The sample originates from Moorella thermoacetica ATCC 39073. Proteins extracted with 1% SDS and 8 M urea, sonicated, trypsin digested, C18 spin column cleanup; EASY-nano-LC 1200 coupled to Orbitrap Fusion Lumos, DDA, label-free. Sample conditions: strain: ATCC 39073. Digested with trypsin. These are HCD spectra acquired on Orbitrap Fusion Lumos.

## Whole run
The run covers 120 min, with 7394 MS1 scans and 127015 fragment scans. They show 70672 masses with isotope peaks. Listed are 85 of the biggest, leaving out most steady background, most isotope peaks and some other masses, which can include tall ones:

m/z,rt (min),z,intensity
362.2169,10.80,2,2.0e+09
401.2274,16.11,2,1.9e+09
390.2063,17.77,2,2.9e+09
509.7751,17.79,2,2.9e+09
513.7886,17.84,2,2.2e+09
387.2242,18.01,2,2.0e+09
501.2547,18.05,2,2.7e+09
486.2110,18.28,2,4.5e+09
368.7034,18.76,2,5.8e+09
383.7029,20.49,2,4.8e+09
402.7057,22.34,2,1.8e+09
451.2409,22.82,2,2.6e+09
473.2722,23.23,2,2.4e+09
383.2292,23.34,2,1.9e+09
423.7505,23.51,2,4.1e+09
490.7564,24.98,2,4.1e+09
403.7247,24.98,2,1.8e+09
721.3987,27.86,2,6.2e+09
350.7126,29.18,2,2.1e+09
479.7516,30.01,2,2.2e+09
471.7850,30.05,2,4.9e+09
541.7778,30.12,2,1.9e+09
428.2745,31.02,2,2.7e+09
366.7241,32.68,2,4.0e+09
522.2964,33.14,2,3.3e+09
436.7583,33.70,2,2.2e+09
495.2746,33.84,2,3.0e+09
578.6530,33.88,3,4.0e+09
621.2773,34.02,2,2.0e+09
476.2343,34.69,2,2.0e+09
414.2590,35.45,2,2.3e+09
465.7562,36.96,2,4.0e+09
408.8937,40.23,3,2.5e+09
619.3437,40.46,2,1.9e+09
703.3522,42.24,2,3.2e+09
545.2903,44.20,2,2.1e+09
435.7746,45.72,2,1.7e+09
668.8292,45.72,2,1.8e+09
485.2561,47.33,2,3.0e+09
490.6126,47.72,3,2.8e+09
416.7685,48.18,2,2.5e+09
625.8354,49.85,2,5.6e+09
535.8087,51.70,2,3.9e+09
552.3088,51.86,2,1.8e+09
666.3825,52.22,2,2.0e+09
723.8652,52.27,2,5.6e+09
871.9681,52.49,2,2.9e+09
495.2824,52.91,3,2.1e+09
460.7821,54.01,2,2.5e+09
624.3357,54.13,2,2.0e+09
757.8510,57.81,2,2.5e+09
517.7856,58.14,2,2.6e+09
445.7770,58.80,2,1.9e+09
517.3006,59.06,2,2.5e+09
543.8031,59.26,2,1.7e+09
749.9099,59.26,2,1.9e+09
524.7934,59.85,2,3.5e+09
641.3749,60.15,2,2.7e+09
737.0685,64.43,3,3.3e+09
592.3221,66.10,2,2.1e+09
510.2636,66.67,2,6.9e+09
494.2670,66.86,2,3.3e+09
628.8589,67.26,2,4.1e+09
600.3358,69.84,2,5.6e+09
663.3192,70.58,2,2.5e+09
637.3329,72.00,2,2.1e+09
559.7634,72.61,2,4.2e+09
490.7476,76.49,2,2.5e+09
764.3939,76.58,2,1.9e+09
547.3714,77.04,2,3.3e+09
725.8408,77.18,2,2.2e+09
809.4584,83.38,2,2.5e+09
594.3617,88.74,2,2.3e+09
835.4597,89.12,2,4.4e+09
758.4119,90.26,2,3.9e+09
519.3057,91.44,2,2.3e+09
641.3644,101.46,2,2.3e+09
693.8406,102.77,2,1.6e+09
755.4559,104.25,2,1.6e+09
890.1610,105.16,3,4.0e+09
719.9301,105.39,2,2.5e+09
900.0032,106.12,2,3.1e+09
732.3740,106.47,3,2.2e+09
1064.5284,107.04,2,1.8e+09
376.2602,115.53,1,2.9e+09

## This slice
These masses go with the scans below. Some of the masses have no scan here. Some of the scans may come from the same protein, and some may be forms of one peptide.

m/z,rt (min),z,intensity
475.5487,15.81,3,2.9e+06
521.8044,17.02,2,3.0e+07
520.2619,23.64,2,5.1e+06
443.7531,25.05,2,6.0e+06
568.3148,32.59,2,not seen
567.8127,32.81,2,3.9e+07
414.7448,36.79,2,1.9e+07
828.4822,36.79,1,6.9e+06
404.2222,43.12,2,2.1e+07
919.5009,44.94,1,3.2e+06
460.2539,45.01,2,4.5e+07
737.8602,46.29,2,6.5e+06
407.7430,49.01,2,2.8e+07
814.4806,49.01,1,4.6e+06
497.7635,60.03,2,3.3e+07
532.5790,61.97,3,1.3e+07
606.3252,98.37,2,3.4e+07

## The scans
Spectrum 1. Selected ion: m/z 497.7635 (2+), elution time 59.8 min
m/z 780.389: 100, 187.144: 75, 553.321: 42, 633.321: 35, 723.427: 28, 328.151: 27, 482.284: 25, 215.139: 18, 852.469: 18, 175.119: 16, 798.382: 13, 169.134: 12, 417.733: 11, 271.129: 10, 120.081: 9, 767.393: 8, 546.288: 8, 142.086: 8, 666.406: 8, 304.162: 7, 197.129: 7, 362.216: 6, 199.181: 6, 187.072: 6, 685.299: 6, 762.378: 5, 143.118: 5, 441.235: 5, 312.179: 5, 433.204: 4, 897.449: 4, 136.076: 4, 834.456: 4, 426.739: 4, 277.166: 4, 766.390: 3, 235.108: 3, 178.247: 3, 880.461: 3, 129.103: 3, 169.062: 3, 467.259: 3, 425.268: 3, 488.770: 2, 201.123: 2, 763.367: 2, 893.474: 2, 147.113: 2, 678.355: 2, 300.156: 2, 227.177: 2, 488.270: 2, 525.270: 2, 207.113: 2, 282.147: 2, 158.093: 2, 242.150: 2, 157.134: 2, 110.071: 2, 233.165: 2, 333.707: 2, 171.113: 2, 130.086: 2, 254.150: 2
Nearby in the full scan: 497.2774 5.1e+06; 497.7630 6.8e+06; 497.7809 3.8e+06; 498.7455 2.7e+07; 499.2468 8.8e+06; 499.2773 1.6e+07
Best candidate: TLFSLEER [0.99]
Protein: Phosphopantetheine adenylyltransferase (coaD, Q2RHB8)
Fragment matches: 120.081: imm(F), 158.093: y1-NH3+, 175.119: y1+, 187.144: a2+, 197.129: b2-H2O+, 201.123: internal SL, 207.113: internal FS-CO, 215.139: b2+, 235.108: internal FS, 304.162: y2+, 433.204: y3+, 546.288: y4+, 633.321: y5+, 762.378: y6-H2O+, 763.367: y6-NH3+, 780.389: y6+, 893.474: y7+

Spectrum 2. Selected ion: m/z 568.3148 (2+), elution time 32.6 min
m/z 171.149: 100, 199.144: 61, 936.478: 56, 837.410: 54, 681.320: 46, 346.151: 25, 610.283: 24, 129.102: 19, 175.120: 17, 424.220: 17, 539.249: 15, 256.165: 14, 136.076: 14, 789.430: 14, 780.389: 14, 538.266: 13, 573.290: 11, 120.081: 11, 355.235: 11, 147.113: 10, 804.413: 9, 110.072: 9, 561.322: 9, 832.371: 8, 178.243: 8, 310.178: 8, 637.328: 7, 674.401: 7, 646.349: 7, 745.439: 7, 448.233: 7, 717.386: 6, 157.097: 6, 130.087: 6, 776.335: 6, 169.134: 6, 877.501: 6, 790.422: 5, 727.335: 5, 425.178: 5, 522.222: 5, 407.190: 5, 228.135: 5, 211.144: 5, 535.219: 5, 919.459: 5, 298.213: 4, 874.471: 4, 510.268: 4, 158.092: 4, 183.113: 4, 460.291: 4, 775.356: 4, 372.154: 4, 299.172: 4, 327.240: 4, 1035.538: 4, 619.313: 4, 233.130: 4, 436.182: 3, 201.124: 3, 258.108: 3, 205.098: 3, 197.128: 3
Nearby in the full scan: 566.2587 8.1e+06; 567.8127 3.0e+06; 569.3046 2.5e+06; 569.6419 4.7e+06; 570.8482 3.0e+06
Best candidate: VVVGVAADNYK selected as M+1 [0.99]
Protein: Phosphopantetheine adenylyltransferase (coaD, Q2RHB8)
Fragment matches: 129.102: y1-H2O+, 130.087: y1-NH3+, 136.076: imm(Y), 147.113: y1+, 157.097: internal VG, 171.149: a2+, 199.144: b2+, 228.135: internal GVA, 256.165: internal VVG, 258.108: internal AAD, 298.213: b3+, 299.172: internal GVAA, 310.178: y2+, 327.240: a4+, 355.235: b4+, 372.154: internal AADN, 407.190: y3-NH3+, 424.220: y3+, 522.222: y4-NH3+, 539.249: y4+, 610.283: y5+, 681.320: y6+, 780.389: y7+, 837.410: y8+, 919.459: y9-NH3+, 936.478: y9+, 1035.538: y10+

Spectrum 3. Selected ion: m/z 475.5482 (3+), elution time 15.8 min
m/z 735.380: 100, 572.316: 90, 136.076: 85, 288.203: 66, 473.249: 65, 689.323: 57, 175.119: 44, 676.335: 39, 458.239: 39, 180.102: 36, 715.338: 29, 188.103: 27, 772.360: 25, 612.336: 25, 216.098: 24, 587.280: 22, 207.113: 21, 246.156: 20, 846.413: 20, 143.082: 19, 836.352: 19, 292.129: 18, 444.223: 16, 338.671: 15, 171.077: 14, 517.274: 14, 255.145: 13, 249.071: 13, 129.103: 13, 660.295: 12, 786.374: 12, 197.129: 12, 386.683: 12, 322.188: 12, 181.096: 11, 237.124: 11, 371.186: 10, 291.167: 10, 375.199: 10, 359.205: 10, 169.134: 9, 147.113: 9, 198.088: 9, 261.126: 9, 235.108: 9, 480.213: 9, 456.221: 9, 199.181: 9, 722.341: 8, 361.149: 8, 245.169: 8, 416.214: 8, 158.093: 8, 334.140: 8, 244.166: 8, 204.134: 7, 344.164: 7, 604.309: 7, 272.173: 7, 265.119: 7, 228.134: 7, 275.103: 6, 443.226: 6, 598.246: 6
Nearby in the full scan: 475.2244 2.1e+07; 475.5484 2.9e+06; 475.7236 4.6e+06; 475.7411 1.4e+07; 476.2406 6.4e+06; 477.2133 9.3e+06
Best candidate: HHLGANQDDDFR [0.30]
Protein: Macrolide export ATP-binding/permease protein MacB (Moth_2353, Q2RG01), if the peptide is right
Fragment matches: 158.093: y1-NH3+, 175.119: y1+, 322.188: y2+, 334.140: y5++

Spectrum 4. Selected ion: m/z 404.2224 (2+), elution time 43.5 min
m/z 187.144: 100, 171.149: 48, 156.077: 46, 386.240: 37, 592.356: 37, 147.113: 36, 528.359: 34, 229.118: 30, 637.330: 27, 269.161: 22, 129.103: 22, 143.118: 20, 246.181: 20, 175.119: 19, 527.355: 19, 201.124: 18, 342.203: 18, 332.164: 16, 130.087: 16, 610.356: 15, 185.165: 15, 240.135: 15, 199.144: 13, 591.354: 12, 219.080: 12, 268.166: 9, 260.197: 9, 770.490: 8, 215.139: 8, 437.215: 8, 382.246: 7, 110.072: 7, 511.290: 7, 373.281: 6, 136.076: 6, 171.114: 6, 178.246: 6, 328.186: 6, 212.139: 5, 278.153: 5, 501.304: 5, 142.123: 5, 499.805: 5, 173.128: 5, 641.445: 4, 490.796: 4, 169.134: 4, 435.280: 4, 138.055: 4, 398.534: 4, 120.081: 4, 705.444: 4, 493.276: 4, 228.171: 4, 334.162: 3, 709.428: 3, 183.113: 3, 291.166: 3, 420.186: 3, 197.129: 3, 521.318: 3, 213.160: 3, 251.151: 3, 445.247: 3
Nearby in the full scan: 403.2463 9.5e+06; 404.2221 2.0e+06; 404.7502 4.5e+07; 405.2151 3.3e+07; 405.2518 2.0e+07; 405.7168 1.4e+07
Best candidate: not identified

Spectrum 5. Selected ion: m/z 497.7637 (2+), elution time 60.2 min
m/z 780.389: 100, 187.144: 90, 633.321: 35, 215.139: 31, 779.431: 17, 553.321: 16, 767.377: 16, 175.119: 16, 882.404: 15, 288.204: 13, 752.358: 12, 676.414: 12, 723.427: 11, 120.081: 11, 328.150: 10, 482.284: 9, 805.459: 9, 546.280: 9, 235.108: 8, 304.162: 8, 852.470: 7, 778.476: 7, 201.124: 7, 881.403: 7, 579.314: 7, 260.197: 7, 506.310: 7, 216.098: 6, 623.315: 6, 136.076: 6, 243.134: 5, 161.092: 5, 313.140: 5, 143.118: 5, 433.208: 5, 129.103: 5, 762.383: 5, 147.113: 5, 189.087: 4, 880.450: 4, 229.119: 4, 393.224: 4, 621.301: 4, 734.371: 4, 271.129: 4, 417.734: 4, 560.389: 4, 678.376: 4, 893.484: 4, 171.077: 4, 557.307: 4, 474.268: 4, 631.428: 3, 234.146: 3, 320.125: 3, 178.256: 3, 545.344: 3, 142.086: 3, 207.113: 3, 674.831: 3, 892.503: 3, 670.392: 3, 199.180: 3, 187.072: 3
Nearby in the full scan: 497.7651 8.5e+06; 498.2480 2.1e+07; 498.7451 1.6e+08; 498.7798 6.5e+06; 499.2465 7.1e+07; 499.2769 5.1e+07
The same precursor as scan 1 and at about the same time. Shared peaks include scan 1's b2+, y1+, y2+, y3+, y5+ and y6+.
Best candidate: TLFSLEER [0.99]
Protein: Phosphopantetheine adenylyltransferase (coaD, Q2RHB8)
Fragment matches: 120.081: imm(F), 175.119: y1+, 187.144: a2+, 201.124: internal SL, 207.113: internal FS-CO, 215.139: b2+, 235.108: internal FS, 243.134: internal LE, 304.162: y2+, 433.208: y3+, 633.321: y5+, 762.383: y6-H2O+, 780.389: y6+

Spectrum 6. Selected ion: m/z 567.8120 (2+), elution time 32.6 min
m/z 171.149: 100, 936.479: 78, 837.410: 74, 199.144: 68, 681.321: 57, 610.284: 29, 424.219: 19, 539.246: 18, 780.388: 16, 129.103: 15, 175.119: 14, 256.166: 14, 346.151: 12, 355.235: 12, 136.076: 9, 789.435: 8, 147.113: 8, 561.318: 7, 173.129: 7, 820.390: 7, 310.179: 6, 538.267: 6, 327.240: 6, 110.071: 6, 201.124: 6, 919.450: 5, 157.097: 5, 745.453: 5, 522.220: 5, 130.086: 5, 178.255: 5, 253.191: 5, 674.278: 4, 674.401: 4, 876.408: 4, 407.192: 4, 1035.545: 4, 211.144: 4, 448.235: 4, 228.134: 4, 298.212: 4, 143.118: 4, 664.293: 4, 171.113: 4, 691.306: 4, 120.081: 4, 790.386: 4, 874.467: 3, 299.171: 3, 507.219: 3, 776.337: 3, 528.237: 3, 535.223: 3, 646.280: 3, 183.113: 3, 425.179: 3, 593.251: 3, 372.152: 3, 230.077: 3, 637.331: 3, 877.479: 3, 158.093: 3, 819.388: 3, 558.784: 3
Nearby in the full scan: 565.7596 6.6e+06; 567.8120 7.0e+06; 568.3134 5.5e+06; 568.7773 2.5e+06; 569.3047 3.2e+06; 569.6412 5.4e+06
Best candidate: VVVGVAADNYK [0.99]
Protein: Phosphopantetheine adenylyltransferase (coaD, Q2RHB8)
Fragment matches: 129.103: y1-H2O+, 130.086: y1-NH3+, 136.076: imm(Y), 143.118: internal VA-CO, 147.113: y1+, 157.097: internal VG, 171.113: internal VA, 171.149: a2+, 199.144: b2+, 228.134: internal GVA, 230.077: internal DN, 256.166: internal VVG, 298.212: b3+, 299.171: internal GVAA, 310.179: y2+, 327.240: a4+, 355.235: b4+, 372.152: internal AADN, 407.192: y3-NH3+, 424.219: y3+, 522.220: y4-NH3+, 539.246: y4+, 593.251: y5-NH3+, 610.284: y5+, 664.293: y6-NH3+, 681.321: y6+, 780.388: y7+, 820.390: y8-NH3+, 837.410: y8+, 919.450: y9-NH3+, 936.479: y9+, 1035.545: y10+

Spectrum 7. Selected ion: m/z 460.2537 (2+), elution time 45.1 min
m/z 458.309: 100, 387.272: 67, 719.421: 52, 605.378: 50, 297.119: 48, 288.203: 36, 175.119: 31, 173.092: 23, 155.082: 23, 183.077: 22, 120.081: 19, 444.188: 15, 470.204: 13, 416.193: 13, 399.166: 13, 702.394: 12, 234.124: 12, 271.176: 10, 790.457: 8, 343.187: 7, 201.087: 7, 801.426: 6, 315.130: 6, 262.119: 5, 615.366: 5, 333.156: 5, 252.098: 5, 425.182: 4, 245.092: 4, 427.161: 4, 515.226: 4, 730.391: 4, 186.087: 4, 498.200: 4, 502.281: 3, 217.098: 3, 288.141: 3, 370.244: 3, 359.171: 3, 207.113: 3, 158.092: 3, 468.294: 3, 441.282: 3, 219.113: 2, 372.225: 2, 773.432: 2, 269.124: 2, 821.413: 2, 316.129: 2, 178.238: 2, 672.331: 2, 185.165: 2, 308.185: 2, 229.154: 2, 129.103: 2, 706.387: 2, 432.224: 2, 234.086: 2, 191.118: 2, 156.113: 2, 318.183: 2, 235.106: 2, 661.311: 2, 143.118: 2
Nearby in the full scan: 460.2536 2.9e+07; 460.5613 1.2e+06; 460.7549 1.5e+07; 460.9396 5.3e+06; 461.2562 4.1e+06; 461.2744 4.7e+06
Best candidate: EANFAVLR [0.99]
Protein: N-acetylmuramoyl-L-alanine amidase (Moth_0517, Q2RL42)
Fragment matches: 120.081: imm(F), 158.092: y1-NH3+, 173.092: a2+, 175.119: y1+, 183.077: b2-H2O+, 186.087: internal AN, 191.118: internal FA-CO, 201.087: b2+, 219.113: internal FA, 234.124: internal NF-CO, 262.119: internal NF, 271.176: y2-NH3+, 288.203: y2+, 297.119: b3-H2O+, 315.130: b3+, 318.183: internal FAV, 333.156: internal ANF, 370.244: y3-NH3+, 387.272: y3+, 432.224: internal NFAV, 441.282: y4-NH3+, 444.188: b4-H2O+, 458.309: y4+, 515.226: b5-H2O+, 605.378: y5+, 702.394: y6-NH3+, 719.421: y6+, 773.432: y7-NH3+, 790.457: y7+

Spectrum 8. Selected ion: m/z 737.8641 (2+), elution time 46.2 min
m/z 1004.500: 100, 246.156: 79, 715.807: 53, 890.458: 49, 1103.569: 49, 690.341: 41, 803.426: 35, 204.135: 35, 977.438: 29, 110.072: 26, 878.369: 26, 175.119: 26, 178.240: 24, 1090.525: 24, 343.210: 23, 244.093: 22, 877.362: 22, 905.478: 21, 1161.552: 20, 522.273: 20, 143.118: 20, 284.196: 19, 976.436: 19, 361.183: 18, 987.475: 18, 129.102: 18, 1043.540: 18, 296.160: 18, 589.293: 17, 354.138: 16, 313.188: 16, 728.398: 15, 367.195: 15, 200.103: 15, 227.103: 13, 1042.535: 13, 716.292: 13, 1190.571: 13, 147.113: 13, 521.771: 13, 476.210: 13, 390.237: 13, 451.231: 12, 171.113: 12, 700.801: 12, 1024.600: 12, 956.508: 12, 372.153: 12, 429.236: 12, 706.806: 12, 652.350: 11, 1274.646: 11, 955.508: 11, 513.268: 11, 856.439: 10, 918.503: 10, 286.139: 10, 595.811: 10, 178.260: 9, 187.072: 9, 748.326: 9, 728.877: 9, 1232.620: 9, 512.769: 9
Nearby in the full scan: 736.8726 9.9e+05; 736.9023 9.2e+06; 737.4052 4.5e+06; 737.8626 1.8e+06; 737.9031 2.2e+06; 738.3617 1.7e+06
Best candidate: GAGGEVNSLTLDDAR [0.99]
Protein: Macrolide export ATP-binding/permease protein MacB (Moth_2353, Q2RG01)
Fragment matches: 175.119: y1+, 244.093: internal GGE, 246.156: y2+, 286.139: internal GEV, 354.138: b5-H2O+, 361.183: y3+, 372.153: b5+, 476.210: y4+, 589.293: y5+, 690.341: y6+, 803.426: y7+, 890.458: y8+, 987.475: y9-NH3+, 1004.500: y9+, 1103.569: y10+, 1232.620: y11+
Likely co-fragmented peptide: QALALVEEGSNDAR, charge 2, m/z 736.87; its peaks: 200.103: b2+, 313.188: b3+, 748.326: y7+, 877.362: y8+, 976.436: y9+

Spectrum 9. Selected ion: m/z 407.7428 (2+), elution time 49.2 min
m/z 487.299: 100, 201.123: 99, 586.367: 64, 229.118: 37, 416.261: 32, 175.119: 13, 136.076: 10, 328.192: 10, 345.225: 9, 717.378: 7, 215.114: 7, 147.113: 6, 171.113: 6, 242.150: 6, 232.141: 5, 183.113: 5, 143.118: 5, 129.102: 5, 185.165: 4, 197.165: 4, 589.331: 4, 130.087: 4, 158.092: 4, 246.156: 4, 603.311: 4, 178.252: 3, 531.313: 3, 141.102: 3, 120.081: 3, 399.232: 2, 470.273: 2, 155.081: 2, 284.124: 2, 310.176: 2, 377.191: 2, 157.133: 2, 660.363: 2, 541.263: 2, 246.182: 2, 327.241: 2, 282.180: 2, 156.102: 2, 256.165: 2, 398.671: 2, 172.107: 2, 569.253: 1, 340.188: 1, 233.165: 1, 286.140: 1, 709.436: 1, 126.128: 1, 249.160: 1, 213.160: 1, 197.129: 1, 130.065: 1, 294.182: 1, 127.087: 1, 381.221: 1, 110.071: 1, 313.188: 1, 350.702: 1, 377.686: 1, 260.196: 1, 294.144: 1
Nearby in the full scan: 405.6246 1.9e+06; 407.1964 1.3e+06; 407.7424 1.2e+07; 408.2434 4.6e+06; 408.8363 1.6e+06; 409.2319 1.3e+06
Best candidate: DLVAAIGR [0.99]
Protein: N-acetylmuramoyl-L-alanine amidase (Moth_0517, Q2RL42)
Fragment matches: 143.118: internal VA-CO, 158.092: y1-NH3+, 171.113: internal VA, 175.119: y1+, 185.165: internal LV-CO, 201.123: a2+, 213.160: internal LV, 215.114: y2-NH3+, 229.118: b2+, 232.141: y2+, 242.150: internal VAA, 256.165: internal AAI, 310.176: b3-H2O+, 313.188: internal AAIG, 345.225: y3+, 399.232: precursor-NH3++, 416.261: y4+, 470.273: y5-NH3+, 487.299: y5+, 586.367: y6+

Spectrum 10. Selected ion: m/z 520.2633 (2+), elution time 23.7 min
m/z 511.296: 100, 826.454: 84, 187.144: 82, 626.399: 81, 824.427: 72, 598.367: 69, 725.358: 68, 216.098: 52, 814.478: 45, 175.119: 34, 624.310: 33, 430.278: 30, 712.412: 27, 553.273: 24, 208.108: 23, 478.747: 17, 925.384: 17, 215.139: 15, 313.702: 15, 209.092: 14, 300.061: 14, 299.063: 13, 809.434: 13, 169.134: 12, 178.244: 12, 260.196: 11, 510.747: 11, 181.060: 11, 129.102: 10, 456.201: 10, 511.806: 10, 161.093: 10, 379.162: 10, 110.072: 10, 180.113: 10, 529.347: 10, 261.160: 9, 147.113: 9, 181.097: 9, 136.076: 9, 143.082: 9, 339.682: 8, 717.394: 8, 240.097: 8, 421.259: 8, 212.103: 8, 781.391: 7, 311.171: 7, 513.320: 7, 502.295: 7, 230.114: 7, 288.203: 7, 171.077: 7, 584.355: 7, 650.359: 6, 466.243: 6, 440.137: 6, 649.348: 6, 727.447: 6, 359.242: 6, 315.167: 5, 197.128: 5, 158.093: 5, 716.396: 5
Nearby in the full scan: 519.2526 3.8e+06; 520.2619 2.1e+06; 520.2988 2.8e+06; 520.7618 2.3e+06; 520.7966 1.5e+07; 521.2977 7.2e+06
Best candidate: SQVTASFGSR [0.95]
Protein: Macrolide export ATP-binding/permease protein MacB (Moth_2353, Q2RG01)
Fragment matches: 158.093: y1-NH3+, 175.119: y1+, 216.098: b2+, 315.167: b3+, 379.162: internal SFGS, 466.243: y4+, 553.273: y5+, 624.310: y6+, 725.358: y7+, 824.427: y8+
Likely co-fragmented peptide: QPSTPVGVVR, charge 2, m/z 520.30; its peaks: 430.278: y4+, 529.347: y5+, 626.399: y6+, 727.447: y7+, 814.478: y8+

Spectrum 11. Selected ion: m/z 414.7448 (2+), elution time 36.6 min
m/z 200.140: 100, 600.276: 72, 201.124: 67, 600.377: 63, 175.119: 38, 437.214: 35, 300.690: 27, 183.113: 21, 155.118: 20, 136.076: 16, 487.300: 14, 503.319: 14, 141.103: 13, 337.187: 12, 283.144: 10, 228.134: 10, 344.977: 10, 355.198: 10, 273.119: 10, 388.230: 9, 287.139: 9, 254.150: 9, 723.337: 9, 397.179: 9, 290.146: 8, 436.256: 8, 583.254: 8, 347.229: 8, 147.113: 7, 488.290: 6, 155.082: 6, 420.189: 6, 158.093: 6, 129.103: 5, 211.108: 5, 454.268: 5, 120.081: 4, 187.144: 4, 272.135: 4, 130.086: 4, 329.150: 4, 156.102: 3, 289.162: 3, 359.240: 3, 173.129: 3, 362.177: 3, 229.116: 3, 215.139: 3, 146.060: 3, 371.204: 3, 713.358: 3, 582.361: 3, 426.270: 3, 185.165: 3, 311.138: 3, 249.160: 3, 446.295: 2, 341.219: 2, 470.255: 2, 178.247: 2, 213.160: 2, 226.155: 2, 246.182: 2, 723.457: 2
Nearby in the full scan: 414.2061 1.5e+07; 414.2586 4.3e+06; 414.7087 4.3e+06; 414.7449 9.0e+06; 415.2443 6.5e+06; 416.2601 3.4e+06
Best candidate: DIPGVTVK [0.95]
Protein: Phosphopantetheine adenylyltransferase (coaD, Q2RHB8)
Fragment matches: 129.103: y1-H2O+, 130.086: y1-NH3+, 147.113: y1+, 201.124: a2+, 211.108: b2-H2O+, 215.139: y4-NH3++, 229.116: b2+, 246.182: y2+, 254.150: internal PGV, 300.690: y6++, 347.229: y3+, 355.198: internal PGVT, 446.295: y4+, 454.268: internal PGVTV, 503.319: y5+, 582.361: y6-H2O+, 600.377: y6+
Likely co-fragmented peptide: NILVVGGR, charge 2, m/z 414.26; its peaks: 175.119: y1+, 228.134: b2+, 289.162: y3+, 341.219: b3+, 388.230: y4+, 487.300: y5+

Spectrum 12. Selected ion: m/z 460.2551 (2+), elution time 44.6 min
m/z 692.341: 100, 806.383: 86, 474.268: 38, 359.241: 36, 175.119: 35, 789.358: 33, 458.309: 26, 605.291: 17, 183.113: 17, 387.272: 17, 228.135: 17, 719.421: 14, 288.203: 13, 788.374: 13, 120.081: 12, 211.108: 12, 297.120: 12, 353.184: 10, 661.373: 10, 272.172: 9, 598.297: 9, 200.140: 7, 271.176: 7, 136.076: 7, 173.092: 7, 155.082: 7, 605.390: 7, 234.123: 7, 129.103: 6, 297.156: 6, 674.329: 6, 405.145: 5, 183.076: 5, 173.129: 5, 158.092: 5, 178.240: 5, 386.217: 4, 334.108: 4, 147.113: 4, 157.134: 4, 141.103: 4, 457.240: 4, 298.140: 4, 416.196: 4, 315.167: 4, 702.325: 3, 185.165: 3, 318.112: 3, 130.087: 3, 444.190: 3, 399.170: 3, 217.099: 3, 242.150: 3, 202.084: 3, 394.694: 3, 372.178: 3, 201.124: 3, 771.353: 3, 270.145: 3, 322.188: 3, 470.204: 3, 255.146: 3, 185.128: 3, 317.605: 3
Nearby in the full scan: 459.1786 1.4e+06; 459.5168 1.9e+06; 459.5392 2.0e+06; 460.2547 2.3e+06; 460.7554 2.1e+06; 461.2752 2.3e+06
The same precursor as scan 7 and at about the same time. Recurring here: scan 7's y1+, y2+, y3+, y4+ and y6+.
Best candidate: EANFAVLR [0.99]
Protein: N-acetylmuramoyl-L-alanine amidase (Moth_0517, Q2RL42)
Fragment matches: 120.081: imm(F), 158.092: y1-NH3+, 173.092: a2+, 175.119: y1+, 183.076: b2-H2O+, 271.176: y2-NH3+, 288.203: y2+, 297.120: b3-H2O+, 387.272: y3+, 444.190: b4-H2O+, 458.309: y4+, 719.421: y6+

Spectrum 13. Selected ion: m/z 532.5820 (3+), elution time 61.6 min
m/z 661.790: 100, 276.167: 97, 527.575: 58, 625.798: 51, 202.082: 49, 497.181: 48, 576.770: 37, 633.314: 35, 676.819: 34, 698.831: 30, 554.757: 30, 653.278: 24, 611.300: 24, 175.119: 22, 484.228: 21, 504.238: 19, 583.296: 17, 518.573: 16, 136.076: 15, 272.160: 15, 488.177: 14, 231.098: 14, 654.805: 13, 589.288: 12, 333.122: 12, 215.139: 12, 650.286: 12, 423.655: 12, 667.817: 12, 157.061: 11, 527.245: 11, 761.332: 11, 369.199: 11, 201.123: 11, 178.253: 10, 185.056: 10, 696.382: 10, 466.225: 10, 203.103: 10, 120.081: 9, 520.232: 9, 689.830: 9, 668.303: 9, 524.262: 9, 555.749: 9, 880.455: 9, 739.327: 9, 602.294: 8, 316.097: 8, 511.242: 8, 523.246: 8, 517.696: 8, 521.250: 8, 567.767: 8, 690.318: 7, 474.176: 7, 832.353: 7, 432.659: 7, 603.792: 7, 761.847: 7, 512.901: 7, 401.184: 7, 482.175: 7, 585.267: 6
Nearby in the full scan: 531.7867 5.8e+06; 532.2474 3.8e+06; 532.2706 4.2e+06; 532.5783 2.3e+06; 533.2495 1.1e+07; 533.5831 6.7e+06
Best candidate: unknown

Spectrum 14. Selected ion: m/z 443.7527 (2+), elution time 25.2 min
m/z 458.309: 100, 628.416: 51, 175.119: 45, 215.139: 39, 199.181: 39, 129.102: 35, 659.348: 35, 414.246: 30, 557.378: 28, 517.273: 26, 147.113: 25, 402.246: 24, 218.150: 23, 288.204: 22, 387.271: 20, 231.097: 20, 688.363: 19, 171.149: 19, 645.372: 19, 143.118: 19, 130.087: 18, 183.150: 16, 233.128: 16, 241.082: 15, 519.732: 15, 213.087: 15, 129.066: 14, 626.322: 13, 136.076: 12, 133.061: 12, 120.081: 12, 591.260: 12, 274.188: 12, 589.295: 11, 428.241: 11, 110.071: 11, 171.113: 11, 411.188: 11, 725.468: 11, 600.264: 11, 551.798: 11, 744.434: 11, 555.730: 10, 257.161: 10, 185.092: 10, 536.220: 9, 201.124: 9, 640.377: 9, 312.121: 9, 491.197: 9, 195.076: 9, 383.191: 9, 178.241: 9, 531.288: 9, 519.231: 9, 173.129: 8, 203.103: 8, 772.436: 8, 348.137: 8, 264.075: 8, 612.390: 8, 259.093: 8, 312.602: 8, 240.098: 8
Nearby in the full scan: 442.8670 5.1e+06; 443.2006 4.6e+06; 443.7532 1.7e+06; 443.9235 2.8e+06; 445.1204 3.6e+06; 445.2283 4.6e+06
Best candidate: EEAVAIVR [0.99]
Protein: Phosphopantetheine adenylyltransferase (coaD, Q2RHB8)
Fragment matches: 175.119: y1+, 231.097: a2+, 241.082: b2-H2O+, 257.161: y2-NH3+, 259.093: b2+, 274.188: y2+, 312.121: b3-H2O+, 387.271: y3+, 411.188: b4-H2O+, 458.309: y4+, 557.378: y5+, 628.416: y6+

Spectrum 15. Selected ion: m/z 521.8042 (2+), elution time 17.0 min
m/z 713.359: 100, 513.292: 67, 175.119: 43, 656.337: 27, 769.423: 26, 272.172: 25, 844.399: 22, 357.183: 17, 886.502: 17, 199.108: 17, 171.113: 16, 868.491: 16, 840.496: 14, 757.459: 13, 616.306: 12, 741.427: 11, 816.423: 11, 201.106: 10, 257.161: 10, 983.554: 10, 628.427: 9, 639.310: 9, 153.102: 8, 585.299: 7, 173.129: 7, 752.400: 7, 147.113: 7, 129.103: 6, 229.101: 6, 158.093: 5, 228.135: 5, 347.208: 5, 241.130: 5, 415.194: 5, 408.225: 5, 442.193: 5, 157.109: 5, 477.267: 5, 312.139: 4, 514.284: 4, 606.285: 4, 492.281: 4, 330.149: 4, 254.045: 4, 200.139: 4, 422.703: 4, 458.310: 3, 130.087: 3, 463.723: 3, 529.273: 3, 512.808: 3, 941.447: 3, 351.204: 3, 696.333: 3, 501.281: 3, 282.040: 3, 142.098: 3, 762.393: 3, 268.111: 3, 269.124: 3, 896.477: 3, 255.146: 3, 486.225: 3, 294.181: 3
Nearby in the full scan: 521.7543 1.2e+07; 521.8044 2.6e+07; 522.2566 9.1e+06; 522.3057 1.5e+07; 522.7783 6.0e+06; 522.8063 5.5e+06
Relative to scan 14, the neutral mass is about 156.10 Da heavier. The peaks in common include scan 14's y1+ and y4+. Shifted by that mass: scan 14's b2+ to 415.194 (b3+ here).
Best candidate: REEAVAIVR [0.99]
Protein: Phosphopantetheine adenylyltransferase (coaD, Q2RHB8)
Fragment matches: 157.109: y1-H2O+, 158.093: y1-NH3+, 171.113: internal AV, 175.119: y1+, 257.161: y2-NH3+, 269.124: b2-NH3+, 415.194: b3+, 458.310: y4+, 513.292: precursor-NH3++, 585.299: b5+, 639.310: b6-NH3+, 656.337: b6+, 741.427: a7+, 752.400: b7-NH3+, 757.459: y7+, 769.423: b7+, 840.496: a8+, 868.491: b8+, 886.502: y8+
Likely co-fragmented peptide: TPMPSQEPR, charge 2, m/z 521.75; its peaks: 199.108: b2+, 272.172: y2+, 330.149: b3+, 529.273: y4+, 616.306: y5+, 713.359: y6+, 844.399: y7+, 941.447: y8+

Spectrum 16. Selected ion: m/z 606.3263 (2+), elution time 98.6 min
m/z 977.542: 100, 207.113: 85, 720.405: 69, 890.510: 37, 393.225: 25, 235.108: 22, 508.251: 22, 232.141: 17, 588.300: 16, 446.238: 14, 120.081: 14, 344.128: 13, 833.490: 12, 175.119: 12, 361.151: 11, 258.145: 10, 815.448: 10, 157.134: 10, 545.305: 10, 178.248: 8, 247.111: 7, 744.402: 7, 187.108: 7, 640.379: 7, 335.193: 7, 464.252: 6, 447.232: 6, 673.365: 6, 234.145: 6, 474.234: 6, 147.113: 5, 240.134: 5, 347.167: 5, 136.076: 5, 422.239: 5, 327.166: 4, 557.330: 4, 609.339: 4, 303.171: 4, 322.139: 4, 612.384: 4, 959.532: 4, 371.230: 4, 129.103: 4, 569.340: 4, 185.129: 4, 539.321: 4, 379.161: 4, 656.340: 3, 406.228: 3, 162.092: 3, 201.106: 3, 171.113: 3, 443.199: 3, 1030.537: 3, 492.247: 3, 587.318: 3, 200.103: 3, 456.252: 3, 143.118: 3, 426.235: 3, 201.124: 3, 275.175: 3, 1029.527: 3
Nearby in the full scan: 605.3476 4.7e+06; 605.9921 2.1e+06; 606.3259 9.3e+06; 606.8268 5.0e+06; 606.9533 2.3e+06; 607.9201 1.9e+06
Best candidate: SFSGLLVDFAR [0.99]
Protein: Phosphopantetheine adenylyltransferase (coaD, Q2RHB8)
Fragment matches: 120.081: imm(F), 143.118: internal GL-CO, 171.113: internal GL, 175.119: y1+, 207.113: a2+, 235.108: b2+, 240.134: internal SGL-H2O, 258.145: internal SGL, 322.139: b3+, 361.151: b4-H2O+, 371.230: internal SGLL, 379.161: b4+, 393.225: y3+, 464.252: a5+, 474.234: b5-H2O+, 492.247: b5+, 508.251: y4+, 587.318: b6-H2O+, 720.405: y6+, 833.490: y7+, 890.510: y8+, 959.532: y9-H2O+, 977.542: y9+

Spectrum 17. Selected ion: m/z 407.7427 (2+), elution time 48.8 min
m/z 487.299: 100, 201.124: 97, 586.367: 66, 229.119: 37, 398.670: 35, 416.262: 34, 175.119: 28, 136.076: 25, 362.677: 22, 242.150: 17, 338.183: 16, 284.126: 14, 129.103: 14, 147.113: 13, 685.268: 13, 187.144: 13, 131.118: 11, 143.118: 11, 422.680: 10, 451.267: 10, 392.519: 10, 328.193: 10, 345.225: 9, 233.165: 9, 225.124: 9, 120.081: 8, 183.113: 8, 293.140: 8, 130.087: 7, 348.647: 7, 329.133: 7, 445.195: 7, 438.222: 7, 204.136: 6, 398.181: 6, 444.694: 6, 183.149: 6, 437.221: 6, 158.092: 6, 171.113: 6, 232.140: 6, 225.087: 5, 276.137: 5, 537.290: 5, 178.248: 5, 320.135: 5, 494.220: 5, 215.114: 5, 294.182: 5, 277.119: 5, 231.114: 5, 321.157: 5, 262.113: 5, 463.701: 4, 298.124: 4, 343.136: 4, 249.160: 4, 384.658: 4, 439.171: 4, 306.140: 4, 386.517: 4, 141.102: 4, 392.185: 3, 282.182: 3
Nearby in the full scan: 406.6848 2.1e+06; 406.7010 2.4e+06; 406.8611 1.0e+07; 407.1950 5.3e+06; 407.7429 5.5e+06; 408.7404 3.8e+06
Same precursor as scan 9 and at about the same time. Shared peaks include that scan's b2+, y1+, y2+, y3+, y4+, y5+ and y6+.
Best candidate: DLVAAIGR [0.99]
Protein: N-acetylmuramoyl-L-alanine amidase (Moth_0517, Q2RL42)
Fragment matches: 143.118: internal VA-CO, 158.092: y1-NH3+, 171.113: internal VA, 175.119: y1+, 201.124: a2+, 215.114: y2-NH3+, 229.119: b2+, 232.140: y2+, 242.150: internal VAA, 345.225: y3+, 416.262: y4+, 487.299: y5+, 586.367: y6+

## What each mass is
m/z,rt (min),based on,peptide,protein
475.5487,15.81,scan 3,HHLGANQDDDFR (only a guess),"Macrolide export ATP-binding/permease protein MacB (Q2RG01), if the peptide is right"
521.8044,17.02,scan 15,REEAVAIVR,coaD
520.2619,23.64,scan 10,SQVTASFGSR,Macrolide export ATP-binding/permease protein MacB (Q2RG01)
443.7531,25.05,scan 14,EEAVAIVR,coaD
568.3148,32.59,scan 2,VVVGVAADNYK selected as M+1,coaD
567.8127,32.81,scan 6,VVVGVAADNYK,coaD
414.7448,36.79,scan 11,DIPGVTVK,coaD
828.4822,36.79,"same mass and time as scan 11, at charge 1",DIPGVTVK,coaD
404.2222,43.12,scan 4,unknown,-
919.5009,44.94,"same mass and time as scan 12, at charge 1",EANFAVLR,N-acetylmuramoyl-L-alanine amidase (Q2RL42)
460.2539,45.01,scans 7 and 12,EANFAVLR,N-acetylmuramoyl-L-alanine amidase (Q2RL42)
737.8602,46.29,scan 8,GAGGEVNSLTLDDAR,Macrolide export ATP-binding/permease protein MacB (Q2RG01)
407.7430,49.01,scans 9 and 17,DLVAAIGR,N-acetylmuramoyl-L-alanine amidase (Q2RL42)
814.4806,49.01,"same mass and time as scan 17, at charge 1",DLVAAIGR,N-acetylmuramoyl-L-alanine amidase (Q2RL42)
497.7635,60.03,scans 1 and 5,TLFSLEER,coaD
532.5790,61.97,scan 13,unknown,-
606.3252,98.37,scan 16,SFSGLLVDFAR,coaD

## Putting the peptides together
- Scans 1, 2, 5, 6, 11, 14, 15 and 16: 6 peptides of Phosphopantetheine adenylyltransferase (coaD, Q2RHB8). These scans cover residues 31-41, 43-50 and 60-87 of its 160 residues.
- Scans 7, 9, 12 and 17: 2 peptides of N-acetylmuramoyl-L-alanine amidase (Moth_0517, Q2RL42). These scans cover residues 589-596 and 603-610 of its 657 residues.
- Scans 8 and 10: 2 peptides of Macrolide export ATP-binding/permease protein MacB (Moth_2353, Q2RG01). These scans cover residues 74-88 and 105-114 of its 408 residues. Scan 3 may belong here too.